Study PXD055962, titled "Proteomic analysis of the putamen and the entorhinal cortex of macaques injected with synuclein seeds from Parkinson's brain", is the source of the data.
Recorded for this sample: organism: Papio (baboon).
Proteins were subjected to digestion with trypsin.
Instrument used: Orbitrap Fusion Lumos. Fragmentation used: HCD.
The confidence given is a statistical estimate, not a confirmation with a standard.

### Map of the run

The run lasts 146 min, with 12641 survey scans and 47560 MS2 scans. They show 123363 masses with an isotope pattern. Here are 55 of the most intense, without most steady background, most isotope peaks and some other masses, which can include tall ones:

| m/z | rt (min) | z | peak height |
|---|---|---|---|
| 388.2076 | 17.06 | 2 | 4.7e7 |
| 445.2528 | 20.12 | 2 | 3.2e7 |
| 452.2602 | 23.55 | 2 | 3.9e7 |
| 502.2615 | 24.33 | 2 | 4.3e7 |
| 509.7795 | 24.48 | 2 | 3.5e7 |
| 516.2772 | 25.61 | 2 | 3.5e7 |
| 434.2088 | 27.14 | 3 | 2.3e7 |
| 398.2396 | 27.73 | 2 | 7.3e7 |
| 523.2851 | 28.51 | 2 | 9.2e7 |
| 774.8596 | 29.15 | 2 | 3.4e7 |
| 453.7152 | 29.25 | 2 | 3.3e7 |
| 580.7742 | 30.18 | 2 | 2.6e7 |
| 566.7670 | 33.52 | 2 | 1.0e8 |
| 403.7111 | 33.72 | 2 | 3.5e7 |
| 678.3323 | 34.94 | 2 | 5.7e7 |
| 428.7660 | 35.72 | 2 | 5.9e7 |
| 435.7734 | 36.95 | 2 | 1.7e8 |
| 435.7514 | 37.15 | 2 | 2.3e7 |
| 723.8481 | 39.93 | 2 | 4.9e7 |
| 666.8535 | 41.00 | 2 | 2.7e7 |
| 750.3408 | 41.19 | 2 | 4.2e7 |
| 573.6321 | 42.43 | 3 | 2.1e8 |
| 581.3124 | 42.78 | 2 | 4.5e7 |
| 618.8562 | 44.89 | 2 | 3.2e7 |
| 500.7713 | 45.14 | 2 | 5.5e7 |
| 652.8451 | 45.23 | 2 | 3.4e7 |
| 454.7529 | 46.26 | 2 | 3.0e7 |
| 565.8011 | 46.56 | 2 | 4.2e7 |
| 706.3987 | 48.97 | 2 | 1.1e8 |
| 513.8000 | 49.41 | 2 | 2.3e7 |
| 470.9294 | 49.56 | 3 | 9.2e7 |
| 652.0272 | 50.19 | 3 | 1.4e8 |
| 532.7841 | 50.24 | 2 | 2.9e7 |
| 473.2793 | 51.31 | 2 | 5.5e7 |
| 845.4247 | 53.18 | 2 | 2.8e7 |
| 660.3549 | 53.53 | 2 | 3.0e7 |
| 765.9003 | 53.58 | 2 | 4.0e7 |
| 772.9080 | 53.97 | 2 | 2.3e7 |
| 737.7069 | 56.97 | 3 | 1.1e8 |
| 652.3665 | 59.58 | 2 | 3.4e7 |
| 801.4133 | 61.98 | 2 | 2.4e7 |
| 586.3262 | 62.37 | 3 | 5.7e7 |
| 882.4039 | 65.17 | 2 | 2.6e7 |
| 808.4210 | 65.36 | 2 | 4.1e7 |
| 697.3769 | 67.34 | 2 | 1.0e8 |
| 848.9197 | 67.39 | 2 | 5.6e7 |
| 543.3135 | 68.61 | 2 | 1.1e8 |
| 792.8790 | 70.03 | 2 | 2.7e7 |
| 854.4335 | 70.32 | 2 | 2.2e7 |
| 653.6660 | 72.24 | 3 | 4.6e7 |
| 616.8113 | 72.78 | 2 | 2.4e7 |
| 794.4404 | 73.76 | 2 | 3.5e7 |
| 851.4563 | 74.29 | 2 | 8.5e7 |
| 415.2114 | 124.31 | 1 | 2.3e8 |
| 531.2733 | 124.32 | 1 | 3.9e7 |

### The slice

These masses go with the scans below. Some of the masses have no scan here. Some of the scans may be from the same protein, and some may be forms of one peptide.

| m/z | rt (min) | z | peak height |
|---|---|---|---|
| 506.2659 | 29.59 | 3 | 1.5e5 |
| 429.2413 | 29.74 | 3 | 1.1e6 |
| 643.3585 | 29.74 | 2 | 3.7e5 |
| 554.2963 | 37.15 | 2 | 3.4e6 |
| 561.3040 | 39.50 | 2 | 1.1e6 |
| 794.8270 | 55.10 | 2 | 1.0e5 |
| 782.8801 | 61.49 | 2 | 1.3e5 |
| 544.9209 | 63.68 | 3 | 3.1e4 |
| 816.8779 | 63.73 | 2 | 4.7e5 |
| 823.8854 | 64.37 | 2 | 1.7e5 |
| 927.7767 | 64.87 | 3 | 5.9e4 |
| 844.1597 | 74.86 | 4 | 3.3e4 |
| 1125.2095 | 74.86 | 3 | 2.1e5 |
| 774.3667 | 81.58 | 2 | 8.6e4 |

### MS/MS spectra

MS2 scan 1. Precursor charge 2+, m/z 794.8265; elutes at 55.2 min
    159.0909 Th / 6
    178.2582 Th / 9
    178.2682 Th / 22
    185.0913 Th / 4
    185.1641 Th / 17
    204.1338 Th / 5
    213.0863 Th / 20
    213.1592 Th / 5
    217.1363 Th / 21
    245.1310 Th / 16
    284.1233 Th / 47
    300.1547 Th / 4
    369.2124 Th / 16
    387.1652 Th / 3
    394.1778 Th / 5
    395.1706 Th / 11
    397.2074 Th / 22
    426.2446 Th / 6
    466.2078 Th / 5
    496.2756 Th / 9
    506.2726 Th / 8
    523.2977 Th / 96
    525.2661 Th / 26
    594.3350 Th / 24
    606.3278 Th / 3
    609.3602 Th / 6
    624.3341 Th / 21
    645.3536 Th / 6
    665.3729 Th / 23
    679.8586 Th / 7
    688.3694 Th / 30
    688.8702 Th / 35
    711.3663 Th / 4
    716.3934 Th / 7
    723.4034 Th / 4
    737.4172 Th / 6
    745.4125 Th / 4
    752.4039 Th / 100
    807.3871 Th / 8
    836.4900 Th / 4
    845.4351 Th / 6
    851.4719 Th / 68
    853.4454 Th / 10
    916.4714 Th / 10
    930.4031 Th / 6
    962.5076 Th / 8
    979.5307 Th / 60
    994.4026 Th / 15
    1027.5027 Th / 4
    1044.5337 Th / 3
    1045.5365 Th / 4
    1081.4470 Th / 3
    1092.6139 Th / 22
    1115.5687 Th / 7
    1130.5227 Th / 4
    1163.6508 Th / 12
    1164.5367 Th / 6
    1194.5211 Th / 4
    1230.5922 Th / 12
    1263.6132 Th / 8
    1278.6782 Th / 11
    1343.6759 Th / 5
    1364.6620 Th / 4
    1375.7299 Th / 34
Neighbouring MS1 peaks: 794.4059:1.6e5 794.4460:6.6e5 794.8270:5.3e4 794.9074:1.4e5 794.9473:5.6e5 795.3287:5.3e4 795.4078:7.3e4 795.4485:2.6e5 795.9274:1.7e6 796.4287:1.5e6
Peak assignments: 994.4026 y8 | 395.1706 b3 +[-17.0265]-QPW | 466.2078 b4 +A | 930.4031 y8-CH4SO | 159.0909 immonium W
Candidates, best first:
1. [-17.0265]-QPWAEPEEM[+15.9949]SEEK (90%)
Looks chimeric with: VLPDALQVSAAPPGPR, 2+, precursor 794.45. Ions: 213.1592 b2 | 426.2446 y4 | 496.2756 b5 | 523.2977 y5 | 594.3350 y6 | 609.3602 b6 | 665.3729 y7 | 737.4172 b7 | 752.4039 y8 | 836.4900 b8 | 851.4719 y9 | 979.5307 y10 | 1092.6139 y11 | 1163.6508 y12 | 1278.6782 y13 | 1375.7299 y14

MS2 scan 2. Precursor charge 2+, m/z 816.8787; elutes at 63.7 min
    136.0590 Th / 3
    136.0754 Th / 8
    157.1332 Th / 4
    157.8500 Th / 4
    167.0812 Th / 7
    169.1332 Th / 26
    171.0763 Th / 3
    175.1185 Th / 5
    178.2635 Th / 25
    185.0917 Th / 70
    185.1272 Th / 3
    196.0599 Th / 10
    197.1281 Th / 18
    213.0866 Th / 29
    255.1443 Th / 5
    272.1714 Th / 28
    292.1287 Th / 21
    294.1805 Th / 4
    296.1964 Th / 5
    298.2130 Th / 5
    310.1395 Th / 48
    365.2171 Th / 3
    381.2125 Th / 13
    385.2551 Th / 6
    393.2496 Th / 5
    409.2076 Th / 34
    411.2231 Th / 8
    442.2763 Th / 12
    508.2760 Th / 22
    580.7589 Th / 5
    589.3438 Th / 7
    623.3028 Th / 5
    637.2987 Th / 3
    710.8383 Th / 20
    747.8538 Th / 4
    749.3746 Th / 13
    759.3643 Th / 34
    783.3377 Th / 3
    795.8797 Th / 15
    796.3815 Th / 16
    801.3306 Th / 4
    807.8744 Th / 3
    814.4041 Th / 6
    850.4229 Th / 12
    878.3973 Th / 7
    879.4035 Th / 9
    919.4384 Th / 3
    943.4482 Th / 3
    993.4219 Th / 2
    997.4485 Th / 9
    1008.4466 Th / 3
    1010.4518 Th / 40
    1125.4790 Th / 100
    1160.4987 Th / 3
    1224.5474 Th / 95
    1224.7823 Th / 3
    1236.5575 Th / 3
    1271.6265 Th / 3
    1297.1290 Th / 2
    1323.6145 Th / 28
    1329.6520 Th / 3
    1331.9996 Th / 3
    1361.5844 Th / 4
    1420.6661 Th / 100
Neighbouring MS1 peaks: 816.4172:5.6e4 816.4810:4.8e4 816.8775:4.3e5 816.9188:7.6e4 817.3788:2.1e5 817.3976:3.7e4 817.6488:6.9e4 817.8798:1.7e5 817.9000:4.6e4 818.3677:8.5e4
Peak assignments: 175.1185 y1 +R | 272.1714 y2 +P | 385.2551 y3 +L | 442.2763 y4 +G | 589.3438 y5 +F | 749.3746 y6 +C[+57.0215] | 850.4229 y7 +T | 1010.4518 y8 +C[+57.0215] | 1125.4790 y9 +D | 1224.5474 y10 +V | 1323.6145 y11 +V | 1420.6661 y12 +P | 710.8383 y12^2+ | 759.3643 y13^2+ +P | 213.0866 b2 +DP | 310.1395 b3 +P | 409.2076 b4 +V | 508.2760 b5 +V | 623.3028 b6 +D | 783.3377 b7 +C[+57.0215] | 1361.5844 b12 | 255.1443 y2-NH3 | 993.4219 y8-NH3 | 292.1287 b3-H2O | 185.0917 a2 | 381.2125 a4 | 807.8744 prec-H2O^2+ | 169.1332 internal PV-CO | 197.1281 internal PV | 294.1805 internal PPV | 296.1964 internal PVV | 393.2496 internal PPVV | 411.2231 internal PVVD
Candidates, best first:
1. DPPVVDC[+57.0215]TC[+57.0215]FGLPR (99%)

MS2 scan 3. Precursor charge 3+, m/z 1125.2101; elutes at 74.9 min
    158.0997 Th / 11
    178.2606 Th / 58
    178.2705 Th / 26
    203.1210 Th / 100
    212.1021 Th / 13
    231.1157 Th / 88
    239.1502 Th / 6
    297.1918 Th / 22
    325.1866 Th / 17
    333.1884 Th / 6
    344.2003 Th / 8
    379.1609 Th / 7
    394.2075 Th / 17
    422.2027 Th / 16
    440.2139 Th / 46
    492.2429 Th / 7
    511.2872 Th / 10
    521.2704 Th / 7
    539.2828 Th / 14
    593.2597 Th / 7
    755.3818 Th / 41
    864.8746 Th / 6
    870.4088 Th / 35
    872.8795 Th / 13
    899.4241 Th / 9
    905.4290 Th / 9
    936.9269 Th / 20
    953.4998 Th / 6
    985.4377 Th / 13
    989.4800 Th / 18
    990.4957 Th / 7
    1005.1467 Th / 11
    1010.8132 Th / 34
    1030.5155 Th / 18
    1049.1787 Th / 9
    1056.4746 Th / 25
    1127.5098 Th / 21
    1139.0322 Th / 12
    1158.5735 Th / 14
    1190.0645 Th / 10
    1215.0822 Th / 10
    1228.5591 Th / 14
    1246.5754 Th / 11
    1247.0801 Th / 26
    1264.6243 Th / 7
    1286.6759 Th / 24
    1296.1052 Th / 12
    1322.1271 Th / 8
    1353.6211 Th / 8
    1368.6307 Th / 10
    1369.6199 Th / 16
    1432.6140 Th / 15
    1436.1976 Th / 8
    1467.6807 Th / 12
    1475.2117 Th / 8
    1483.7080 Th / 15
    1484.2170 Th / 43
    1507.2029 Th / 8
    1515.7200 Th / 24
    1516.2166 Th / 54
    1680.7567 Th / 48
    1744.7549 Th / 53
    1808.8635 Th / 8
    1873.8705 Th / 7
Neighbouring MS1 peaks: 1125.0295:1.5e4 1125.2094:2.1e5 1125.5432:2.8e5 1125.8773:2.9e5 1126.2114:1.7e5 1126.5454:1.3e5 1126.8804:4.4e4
Peak assignments: 333.1884 y3 +GTR | 755.3818 y6 +FFQ | 870.4088 y7 +D | 985.4377 y8 +D | 1056.4746 y9 +A | 1127.5098 y10 +A | 1228.5591 y11 +T | 1432.6140 y13 +GM[+15.9949] | 1744.7549 y16 +PSQ | 872.8795 y16^2+ | 936.9269 y17^2+ +K | 1139.0322 y20^2+ +YLQ | 1246.5754 y22^2+ +NT | 1296.1052 y23^2+ +V | 1353.6211 y24^2+ +D | 1515.7200 y28^2+ | 1010.8132 y28^3+ | 231.1157 b2 +MV | 344.2003 b3 +I | 1680.7567 y16-CH4SO | 1808.8635 y17-CH4SO | 1483.7080 y28-CH4SO^2+ | 1507.2029 y28-NH3^2+ | 203.1210 a2 | 212.1021 internal PGG | 325.1866 internal IPGG | 379.1609 internal NTY | 440.2139 internal PGGID | 492.2429 internal NTYL | 539.2828 internal PGGIDV | 1247.0801 y22^2+ isotope | 1484.2170 y28-CH4SO^2+ isotope | 1516.2166 y28^2+ isotope
Candidates, best first:
1. MVIPGGIDVNTYLQKPSQGM[+15.9949]TAADDFFQGTR (99%)

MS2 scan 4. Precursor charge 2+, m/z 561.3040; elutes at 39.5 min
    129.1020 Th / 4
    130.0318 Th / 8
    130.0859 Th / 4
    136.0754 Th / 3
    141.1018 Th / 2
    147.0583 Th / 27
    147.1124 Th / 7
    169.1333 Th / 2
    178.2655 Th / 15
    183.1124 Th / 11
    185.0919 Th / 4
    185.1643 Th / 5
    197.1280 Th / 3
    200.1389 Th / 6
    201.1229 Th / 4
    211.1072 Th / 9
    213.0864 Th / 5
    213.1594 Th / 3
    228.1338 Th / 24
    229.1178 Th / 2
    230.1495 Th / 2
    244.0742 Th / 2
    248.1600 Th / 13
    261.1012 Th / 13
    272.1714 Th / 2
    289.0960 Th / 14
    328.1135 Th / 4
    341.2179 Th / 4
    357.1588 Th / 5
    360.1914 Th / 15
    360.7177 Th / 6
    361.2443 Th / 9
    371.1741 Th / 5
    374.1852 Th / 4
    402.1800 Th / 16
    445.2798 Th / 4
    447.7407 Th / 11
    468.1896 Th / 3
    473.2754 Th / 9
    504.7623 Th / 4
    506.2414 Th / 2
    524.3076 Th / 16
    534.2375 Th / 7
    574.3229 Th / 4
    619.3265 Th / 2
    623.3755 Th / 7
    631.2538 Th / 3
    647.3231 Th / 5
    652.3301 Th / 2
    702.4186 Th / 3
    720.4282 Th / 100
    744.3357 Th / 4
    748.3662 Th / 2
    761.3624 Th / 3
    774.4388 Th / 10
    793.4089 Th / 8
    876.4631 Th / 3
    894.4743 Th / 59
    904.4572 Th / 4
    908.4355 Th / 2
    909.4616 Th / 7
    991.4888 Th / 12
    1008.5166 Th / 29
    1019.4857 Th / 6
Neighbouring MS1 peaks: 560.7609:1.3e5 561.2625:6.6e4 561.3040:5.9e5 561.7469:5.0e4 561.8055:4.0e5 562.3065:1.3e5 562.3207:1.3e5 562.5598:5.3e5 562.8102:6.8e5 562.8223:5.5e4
Peak assignments: 147.1124 y1 +K | 248.1600 y2 +T | 361.2443 y3 +I | 524.3076 y4 +Y | 623.3755 y5 +V | 720.4282 y6 +P | 360.7177 y6^2+ | 894.4743 y7 +C[+71.0371] | 447.7407 y7^2+ | 1008.5166 y8 +N | 504.7623 y8^2+ | 228.1338 b2 +IN | 402.1800 b3 +C[+71.0371] | 761.3624 b6 +PVY | 129.1020 y1-H2O | 130.0859 y1-NH3 | 230.1495 y2-H2O | 702.4186 y6-H2O | 876.4631 y7-H2O | 991.4888 y8-NH3 | 211.1072 b2-NH3 | 744.3357 b6-NH3 | 200.1389 a2 | 374.1852 a3 | 169.1333 internal PV-CO | 197.1280 internal PV | 261.1012 internal NC[+71.0371]-CO | 289.0960 internal NC[+71.0371] | 360.1914 internal PVY | 371.1741 internal C[+71.0371]PV | 473.2754 internal PVYI | 534.2375 internal C[+71.0371]PVY | 574.3229 internal PVYIT | 136.0754 immonium Y
Candidates, best first:
1. INC[+71.0371]PVYITK (90%)

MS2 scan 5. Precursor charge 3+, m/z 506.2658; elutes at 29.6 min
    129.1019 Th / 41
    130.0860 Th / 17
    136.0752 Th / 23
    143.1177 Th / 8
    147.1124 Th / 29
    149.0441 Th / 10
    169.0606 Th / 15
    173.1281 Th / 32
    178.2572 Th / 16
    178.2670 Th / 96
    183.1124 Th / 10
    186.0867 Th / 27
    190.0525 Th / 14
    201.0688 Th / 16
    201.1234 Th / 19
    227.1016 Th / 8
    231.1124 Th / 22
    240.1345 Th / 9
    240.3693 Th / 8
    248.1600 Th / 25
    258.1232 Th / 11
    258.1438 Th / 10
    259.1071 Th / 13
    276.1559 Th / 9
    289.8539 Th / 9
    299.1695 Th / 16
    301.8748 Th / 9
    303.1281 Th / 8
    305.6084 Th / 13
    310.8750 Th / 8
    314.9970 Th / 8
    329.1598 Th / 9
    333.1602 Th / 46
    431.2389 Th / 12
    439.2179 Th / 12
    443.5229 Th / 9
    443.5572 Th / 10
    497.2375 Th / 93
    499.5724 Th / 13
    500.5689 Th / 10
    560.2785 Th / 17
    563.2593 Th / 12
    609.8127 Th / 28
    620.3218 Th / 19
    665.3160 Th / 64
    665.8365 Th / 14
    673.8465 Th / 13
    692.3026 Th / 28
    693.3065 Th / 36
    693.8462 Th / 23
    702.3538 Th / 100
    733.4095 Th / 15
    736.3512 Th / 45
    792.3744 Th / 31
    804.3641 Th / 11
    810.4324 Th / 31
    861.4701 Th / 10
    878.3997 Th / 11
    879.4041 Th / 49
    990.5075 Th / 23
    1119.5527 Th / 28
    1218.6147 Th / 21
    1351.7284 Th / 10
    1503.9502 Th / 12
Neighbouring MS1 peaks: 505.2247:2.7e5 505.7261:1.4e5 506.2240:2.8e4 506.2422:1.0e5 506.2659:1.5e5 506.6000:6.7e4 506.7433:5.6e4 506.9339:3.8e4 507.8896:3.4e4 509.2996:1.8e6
Peak assignments: 147.1124 y1 +K | 248.1600 y2 +T | 620.3218 y5 +DKE | 733.4095 y6 +I | 861.4701 y7 +Q | 431.2389 y7^2+ | 990.5075 y8 +E | 1119.5527 y9 +E | 560.2785 y9^2+ | 1218.6147 y10 +V | 609.8127 y10^2+ | 673.8465 y11^2+ +Q | 702.3538 y12^2+ +G | 299.1695 b3 +IGQ | 129.1019 y1-H2O | 130.0860 y1-NH3 | 693.8462 y12-NH3^2+ | 143.1177 a2
Candidates, best first:
1. IGQVEEQIDKETK (99%)

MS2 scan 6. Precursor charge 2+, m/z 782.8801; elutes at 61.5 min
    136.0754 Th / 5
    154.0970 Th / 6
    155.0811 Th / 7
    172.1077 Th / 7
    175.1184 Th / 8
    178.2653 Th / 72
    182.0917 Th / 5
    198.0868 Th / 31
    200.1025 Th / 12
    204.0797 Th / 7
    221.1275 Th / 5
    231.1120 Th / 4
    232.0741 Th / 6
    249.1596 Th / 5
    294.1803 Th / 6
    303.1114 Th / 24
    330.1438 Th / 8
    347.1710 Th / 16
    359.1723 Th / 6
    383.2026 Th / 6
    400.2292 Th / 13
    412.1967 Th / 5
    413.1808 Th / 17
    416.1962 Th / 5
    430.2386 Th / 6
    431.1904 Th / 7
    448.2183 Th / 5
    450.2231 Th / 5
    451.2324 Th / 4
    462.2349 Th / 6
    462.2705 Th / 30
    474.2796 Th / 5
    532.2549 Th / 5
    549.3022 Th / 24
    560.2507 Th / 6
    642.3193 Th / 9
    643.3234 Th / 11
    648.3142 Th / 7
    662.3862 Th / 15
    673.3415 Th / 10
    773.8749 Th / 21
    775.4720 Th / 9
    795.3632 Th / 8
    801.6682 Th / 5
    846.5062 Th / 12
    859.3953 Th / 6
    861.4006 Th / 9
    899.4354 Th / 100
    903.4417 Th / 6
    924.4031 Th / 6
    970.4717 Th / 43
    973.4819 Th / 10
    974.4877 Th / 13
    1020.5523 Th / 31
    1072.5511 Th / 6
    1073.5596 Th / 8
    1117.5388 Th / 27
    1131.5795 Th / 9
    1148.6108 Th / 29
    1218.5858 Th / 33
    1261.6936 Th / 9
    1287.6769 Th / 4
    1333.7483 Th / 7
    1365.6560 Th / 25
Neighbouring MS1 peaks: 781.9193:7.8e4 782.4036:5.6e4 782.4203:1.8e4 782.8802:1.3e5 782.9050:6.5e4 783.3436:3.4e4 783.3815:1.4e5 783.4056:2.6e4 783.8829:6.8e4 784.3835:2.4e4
Peak assignments: 175.1184 y1 +R | 400.2292 y3 +PQ | 673.3415 y5 +SW | 899.4354 y7 +PE | 450.2231 y7^2+ | 970.4717 y8 +A | 1117.5388 y9 +F | 1218.5858 y10 +T | 1365.6560 y11 +F | 200.1025 b2 +QA | 347.1710 b3 +F | 448.2183 b4 +T | 383.2026 y3-NH3 | 182.0917 b2-H2O | 330.1438 b3-NH3 | 431.1904 b4-NH3 | 648.3142 b6-H2O | 172.1077 a2 | 773.8749 prec-H2O^2+ | 412.1967 internal WPQ
Candidates, best first:
1. QAFTFAPESWPQR (99%)

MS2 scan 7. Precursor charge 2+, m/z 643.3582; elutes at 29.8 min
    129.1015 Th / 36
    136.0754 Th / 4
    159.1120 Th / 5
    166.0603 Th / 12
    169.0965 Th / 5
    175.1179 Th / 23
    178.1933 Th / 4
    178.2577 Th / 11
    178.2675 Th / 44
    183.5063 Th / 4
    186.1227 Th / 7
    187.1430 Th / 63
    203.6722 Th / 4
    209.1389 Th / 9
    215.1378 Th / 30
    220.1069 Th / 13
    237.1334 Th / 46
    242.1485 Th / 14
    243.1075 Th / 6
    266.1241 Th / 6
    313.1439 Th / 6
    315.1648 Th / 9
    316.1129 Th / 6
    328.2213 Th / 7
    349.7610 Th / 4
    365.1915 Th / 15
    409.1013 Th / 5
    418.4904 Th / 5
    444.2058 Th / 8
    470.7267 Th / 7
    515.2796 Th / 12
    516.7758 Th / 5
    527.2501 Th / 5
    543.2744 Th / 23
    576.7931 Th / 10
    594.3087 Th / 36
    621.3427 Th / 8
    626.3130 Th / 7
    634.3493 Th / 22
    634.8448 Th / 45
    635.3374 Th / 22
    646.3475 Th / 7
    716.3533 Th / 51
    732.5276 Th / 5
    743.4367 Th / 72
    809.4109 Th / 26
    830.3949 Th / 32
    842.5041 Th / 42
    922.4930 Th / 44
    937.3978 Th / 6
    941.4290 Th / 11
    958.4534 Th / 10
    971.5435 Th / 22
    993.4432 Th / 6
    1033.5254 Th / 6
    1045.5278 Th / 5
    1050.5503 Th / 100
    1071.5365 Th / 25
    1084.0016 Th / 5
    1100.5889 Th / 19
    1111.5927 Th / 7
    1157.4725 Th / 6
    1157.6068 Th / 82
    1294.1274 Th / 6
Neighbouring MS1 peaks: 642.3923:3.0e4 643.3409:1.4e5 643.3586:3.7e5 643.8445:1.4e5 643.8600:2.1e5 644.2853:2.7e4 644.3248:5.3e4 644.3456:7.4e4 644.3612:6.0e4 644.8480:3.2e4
Peak assignments: 175.1179 y1 +R | 743.4367 y7 | 842.5041 y8 +V | 971.5435 y9 +E | 1100.5889 y10 +E | 1157.6068 y11 +G | 186.1227 b2 +KG | 315.1648 b3 +E | 444.2058 b4 +E | 543.2744 b5 +V | 1111.5927 b11 | 169.0965 b2-NH3 | 626.3130 b6-H2O | 515.2796 a5 | 634.3493 prec-H2O^2+ | 634.8448 prec-NH3^2+ | 316.1129 internal GEE
Candidates, best first:
1. KGEEVTPVSAIR (99%)
Looks chimeric with: TIIQNPTDQQK, 2+, precursor 643.34. Ions: 215.1378 b2 | 328.2213 b3 | 716.3533 y6 | 830.3949 y7 | 958.4534 y8 | 1071.5365 y9

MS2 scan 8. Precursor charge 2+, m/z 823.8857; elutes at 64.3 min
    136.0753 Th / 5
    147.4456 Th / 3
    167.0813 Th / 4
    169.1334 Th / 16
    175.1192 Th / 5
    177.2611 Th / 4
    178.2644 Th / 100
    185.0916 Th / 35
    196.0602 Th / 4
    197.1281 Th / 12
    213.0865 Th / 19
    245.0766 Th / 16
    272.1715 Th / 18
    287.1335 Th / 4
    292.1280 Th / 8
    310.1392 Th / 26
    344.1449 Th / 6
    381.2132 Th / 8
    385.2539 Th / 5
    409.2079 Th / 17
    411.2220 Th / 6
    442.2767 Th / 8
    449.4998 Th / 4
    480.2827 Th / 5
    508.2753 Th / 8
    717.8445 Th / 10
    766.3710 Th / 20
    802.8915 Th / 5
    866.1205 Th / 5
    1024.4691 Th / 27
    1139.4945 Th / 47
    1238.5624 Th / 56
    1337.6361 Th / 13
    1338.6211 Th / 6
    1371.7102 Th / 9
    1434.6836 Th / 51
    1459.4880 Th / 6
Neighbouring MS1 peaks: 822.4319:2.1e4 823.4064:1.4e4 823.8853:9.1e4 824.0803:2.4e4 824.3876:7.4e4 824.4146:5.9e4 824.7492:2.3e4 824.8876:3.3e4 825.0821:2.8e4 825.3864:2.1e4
Relative to scan 2, the neutral mass is about 14.01 Da heavier. Shared peaks include scan 2's b2, b3, b4, b5, y1, y2, y3 and y4. Moved by the same mass: that scan's y8 to 1024.4691, y9 to 1139.4945, y10 to 1238.5624, y11 to 1337.6361, y12 to 1434.6836.
Peak assignments: 175.1192 y1 +R | 272.1715 y2 +P | 385.2539 y3 +L | 442.2767 y4 +G | 1024.4691 y8 | 1139.4945 y9 +D | 1238.5624 y10 +V | 1337.6361 y11 +V | 1434.6836 y12 +P | 717.8445 y12^2+ | 766.3710 y13^2+ +P | 213.0865 b2 +DP | 310.1392 b3 +P | 409.2079 b4 +V | 508.2753 b5 +V | 292.1280 b3-H2O | 185.0916 a2 | 381.2132 a4 | 480.2827 a5 | 169.1334 internal PV-CO | 197.1281 internal PV | 411.2220 internal PVVD
Candidates, best first:
1. DPPVVDC[+71.0371]TC[+57.0215]FGLPR (70%)
2. anything else (30%)

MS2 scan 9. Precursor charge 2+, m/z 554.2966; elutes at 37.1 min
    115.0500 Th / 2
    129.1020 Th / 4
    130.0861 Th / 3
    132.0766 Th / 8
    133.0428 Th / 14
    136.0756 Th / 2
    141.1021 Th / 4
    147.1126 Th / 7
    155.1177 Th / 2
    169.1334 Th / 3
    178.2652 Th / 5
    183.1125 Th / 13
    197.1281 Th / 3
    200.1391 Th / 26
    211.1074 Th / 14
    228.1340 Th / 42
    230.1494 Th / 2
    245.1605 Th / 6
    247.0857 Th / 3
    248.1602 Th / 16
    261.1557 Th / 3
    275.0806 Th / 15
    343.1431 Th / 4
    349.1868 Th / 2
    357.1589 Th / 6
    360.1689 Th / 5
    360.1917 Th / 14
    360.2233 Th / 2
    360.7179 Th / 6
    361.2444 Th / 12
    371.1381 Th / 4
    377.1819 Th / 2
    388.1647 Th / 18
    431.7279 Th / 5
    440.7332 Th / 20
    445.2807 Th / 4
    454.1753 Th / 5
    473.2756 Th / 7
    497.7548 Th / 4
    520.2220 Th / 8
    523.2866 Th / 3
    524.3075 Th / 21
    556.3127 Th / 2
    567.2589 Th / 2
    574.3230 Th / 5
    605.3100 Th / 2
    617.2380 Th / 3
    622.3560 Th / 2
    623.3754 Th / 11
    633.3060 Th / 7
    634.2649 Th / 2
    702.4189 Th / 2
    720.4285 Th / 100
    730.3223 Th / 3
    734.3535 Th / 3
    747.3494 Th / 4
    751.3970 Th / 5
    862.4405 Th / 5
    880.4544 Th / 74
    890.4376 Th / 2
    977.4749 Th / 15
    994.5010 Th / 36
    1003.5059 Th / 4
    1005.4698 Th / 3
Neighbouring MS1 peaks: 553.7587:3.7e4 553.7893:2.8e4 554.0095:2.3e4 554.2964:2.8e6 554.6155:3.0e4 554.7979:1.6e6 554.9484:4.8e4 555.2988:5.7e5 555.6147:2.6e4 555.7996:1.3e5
Against scan 4, the neutral mass is about 14.01 Da lighter. Recurring here: scan 4's b2, y1, y2, y3, y4, y5, y6 and y6^2+. Moved by the same mass, divided by the ion's charge: scan 4's b3 to 388.1647, b6 to 747.3494, y7 to 880.4544, y7^2+ to 440.7332, y8 to 994.5010.
Peak assignments: 147.1126 y1 +K | 248.1602 y2 +T | 361.2444 y3 +I | 524.3075 y4 +Y | 623.3754 y5 +V | 720.4285 y6 +P | 360.7179 y6^2+ | 880.4544 y7 +C[+57.0215] | 440.7332 y7^2+ | 994.5010 y8 +N | 497.7548 y8^2+ | 228.1340 b2 +IN | 388.1647 b3 +C[+57.0215] | 747.3494 b6 +PVY | 129.1020 y1-H2O | 130.0861 y1-NH3 | 230.1494 y2-H2O | 702.4189 y6-H2O | 862.4405 y7-H2O | 431.7279 y7-H2O^2+ | 977.4749 y8-NH3 | 211.1074 b2-NH3 | 371.1381 b3-NH3 | 567.2589 b5-NH3 | 730.3223 b6-NH3 | 200.1391 a2 | 360.1689 a3 | 169.1334 internal PV-CO | 197.1281 internal PV | 247.0857 internal NC[+57.0215]-CO | 275.0806 internal NC[+57.0215] | 357.1589 internal C[+57.0215]PV | 360.1917 internal PVY | 473.2756 internal PVYI | 520.2220 internal C[+57.0215]PVY | 574.3230 internal PVYIT | 133.0428 immonium C(cam) | 136.0756 immonium Y
Candidates, best first:
1. INC[+57.0215]PVYITK (99%)
Looks chimeric with: NIEEVYVGGK, 2+, precursor 554.29. Ions: 261.1557 y3 | 360.2233 y4 | 523.2866 y5 | 622.3560 y6 | 751.3970 y7

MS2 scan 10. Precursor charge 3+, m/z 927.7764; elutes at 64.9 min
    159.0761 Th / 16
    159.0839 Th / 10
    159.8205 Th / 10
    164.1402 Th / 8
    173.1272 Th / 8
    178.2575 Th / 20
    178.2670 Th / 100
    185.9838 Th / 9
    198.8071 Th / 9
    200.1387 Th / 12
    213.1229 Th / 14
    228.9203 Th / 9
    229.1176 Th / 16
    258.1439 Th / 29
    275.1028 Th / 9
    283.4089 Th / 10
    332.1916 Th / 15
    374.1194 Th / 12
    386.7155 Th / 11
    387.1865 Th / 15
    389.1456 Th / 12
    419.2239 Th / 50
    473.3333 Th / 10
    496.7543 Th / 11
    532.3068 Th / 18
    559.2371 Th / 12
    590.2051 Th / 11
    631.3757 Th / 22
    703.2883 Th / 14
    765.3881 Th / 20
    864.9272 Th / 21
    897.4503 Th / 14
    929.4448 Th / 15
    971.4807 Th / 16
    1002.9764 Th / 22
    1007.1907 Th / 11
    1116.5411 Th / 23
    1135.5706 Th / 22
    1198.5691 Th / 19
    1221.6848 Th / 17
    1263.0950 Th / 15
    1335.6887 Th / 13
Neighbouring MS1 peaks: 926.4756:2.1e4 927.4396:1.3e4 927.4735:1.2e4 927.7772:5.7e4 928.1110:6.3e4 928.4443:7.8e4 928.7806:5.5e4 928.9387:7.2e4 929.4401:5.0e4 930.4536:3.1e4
Peak assignments: 332.1916 y3 +QGK | 419.2239 y4 +S | 532.3068 y5 +I | 631.3757 y6 +V | 1221.6848 y12 | 864.9272 y16^2+ | 929.4448 y17^2+ +E | 1002.9764 y18^2+ +F | 1116.5411 y20^2+ +NI | 159.0761 b2 +SA | 258.1439 b3 +V | 387.1865 b4 +E
Candidates, best first:
1. SAVEYNIFEGM[+15.9949]E[+14.0157]C[+57.0215]HGSPLVVISQGK (80%)
2. SAVEYNIFE[+14.0157]GM[+15.9949]EC[+57.0215]HGSPLVVISQGK (10%)
3. anything else (10%)
Localization is not certain.

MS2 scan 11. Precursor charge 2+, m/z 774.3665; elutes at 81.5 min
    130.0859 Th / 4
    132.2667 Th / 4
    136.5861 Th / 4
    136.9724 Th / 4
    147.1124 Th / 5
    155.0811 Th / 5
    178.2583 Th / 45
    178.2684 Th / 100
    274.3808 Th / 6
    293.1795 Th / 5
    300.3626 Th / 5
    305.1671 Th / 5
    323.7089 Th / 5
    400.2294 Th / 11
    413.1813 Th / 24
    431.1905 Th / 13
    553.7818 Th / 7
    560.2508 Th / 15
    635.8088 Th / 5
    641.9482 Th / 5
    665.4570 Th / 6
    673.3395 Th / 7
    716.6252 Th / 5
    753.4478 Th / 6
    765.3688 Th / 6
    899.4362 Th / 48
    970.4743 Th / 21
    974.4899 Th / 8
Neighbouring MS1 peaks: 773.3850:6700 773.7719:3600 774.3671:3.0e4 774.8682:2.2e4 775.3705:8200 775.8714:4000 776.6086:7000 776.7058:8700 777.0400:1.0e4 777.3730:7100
Relative to scan 6, this peptide measures about 17.03 Da lighter. The peaks in common include that scan's y3, y5, y7 and y8. Moved by the same mass: that scan's b4 to 431.1905.
Peak assignments: 400.2294 y3 +PQR | 673.3395 y5 +SW | 899.4362 y7 +PE | 970.4743 y8 +A | 431.1905 b4 | 413.1813 b4-H2O | 560.2508 b5-H2O | 155.0811 a2
Candidates, best first:
1. [-17.0265]-QAFTFAPESWPQR (90%)

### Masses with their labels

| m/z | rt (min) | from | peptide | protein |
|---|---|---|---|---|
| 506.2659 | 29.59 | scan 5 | IGQVEEQIDKETK | RTN3 |
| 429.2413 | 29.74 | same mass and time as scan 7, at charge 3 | KGEEVTPVSAIR | EPB41L3 |
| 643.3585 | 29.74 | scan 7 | KGEEVTPVSAIR | EPB41L3 |
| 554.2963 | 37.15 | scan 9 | INC[+57.0215]PVYITK | CRMP1 |
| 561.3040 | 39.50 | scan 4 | INC[+71.0371]PVYITK | CRMP1 |
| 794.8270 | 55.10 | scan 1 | [-17.0265]-QPWAEPEEM[+15.9949]SEEK | SLC17A7 |
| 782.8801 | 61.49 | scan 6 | QAFTFAPESWPQR | RTN3 |
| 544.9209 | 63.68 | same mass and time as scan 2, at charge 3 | DPPVVDC[+57.0215]TC[+57.0215]FGLPR | SLC17A7 |
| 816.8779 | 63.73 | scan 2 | DPPVVDC[+57.0215]TC[+57.0215]FGLPR | SLC17A7 |
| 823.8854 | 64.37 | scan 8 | DPPVVDC[+71.0371]TC[+57.0215]FGLPR (uncertain) | SLC17A7, if the peptide is right |
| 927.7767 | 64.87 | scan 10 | SAVEYNIFEGM[+15.9949]E[+14.0157]C[+57.0215]HGSPLVVISQGK (site uncertain) | CRMP1 |
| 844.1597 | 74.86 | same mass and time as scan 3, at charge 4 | MVIPGGIDVNTYLQKPSQGM[+15.9949]TAADDFFQGTR | CRMP1 |
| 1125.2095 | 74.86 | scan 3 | MVIPGGIDVNTYLQKPSQGM[+15.9949]TAADDFFQGTR | CRMP1 |
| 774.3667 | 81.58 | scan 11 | [-17.0265]-QAFTFAPESWPQR | RTN3 |

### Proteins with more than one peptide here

- Scans 1 and 2: 2 peptides of Vesicular glutamate transporter 1 (SLC17A7, A0A0A0MUK5, Papio anubis). These scans cover residues 48-61 and 495-507 of its 560 residues. Scan 8 may belong here too.
- Scans 3, 4, 9 and 10: 3 peptides of Dihydropyrimidinase-related protein 1 (CRMP1, A0A2I3MUP5, Papio anubis). These scans cover residues 178-208, 360-368 and 541-565 of its 686 residues.
- Scans 5, 6 and 11: 2 peptides of Reticulon (RTN3, A0A2I3LIZ9, Papio anubis). These scans cover residues 173-185 and 774-786 of its 1030 residues.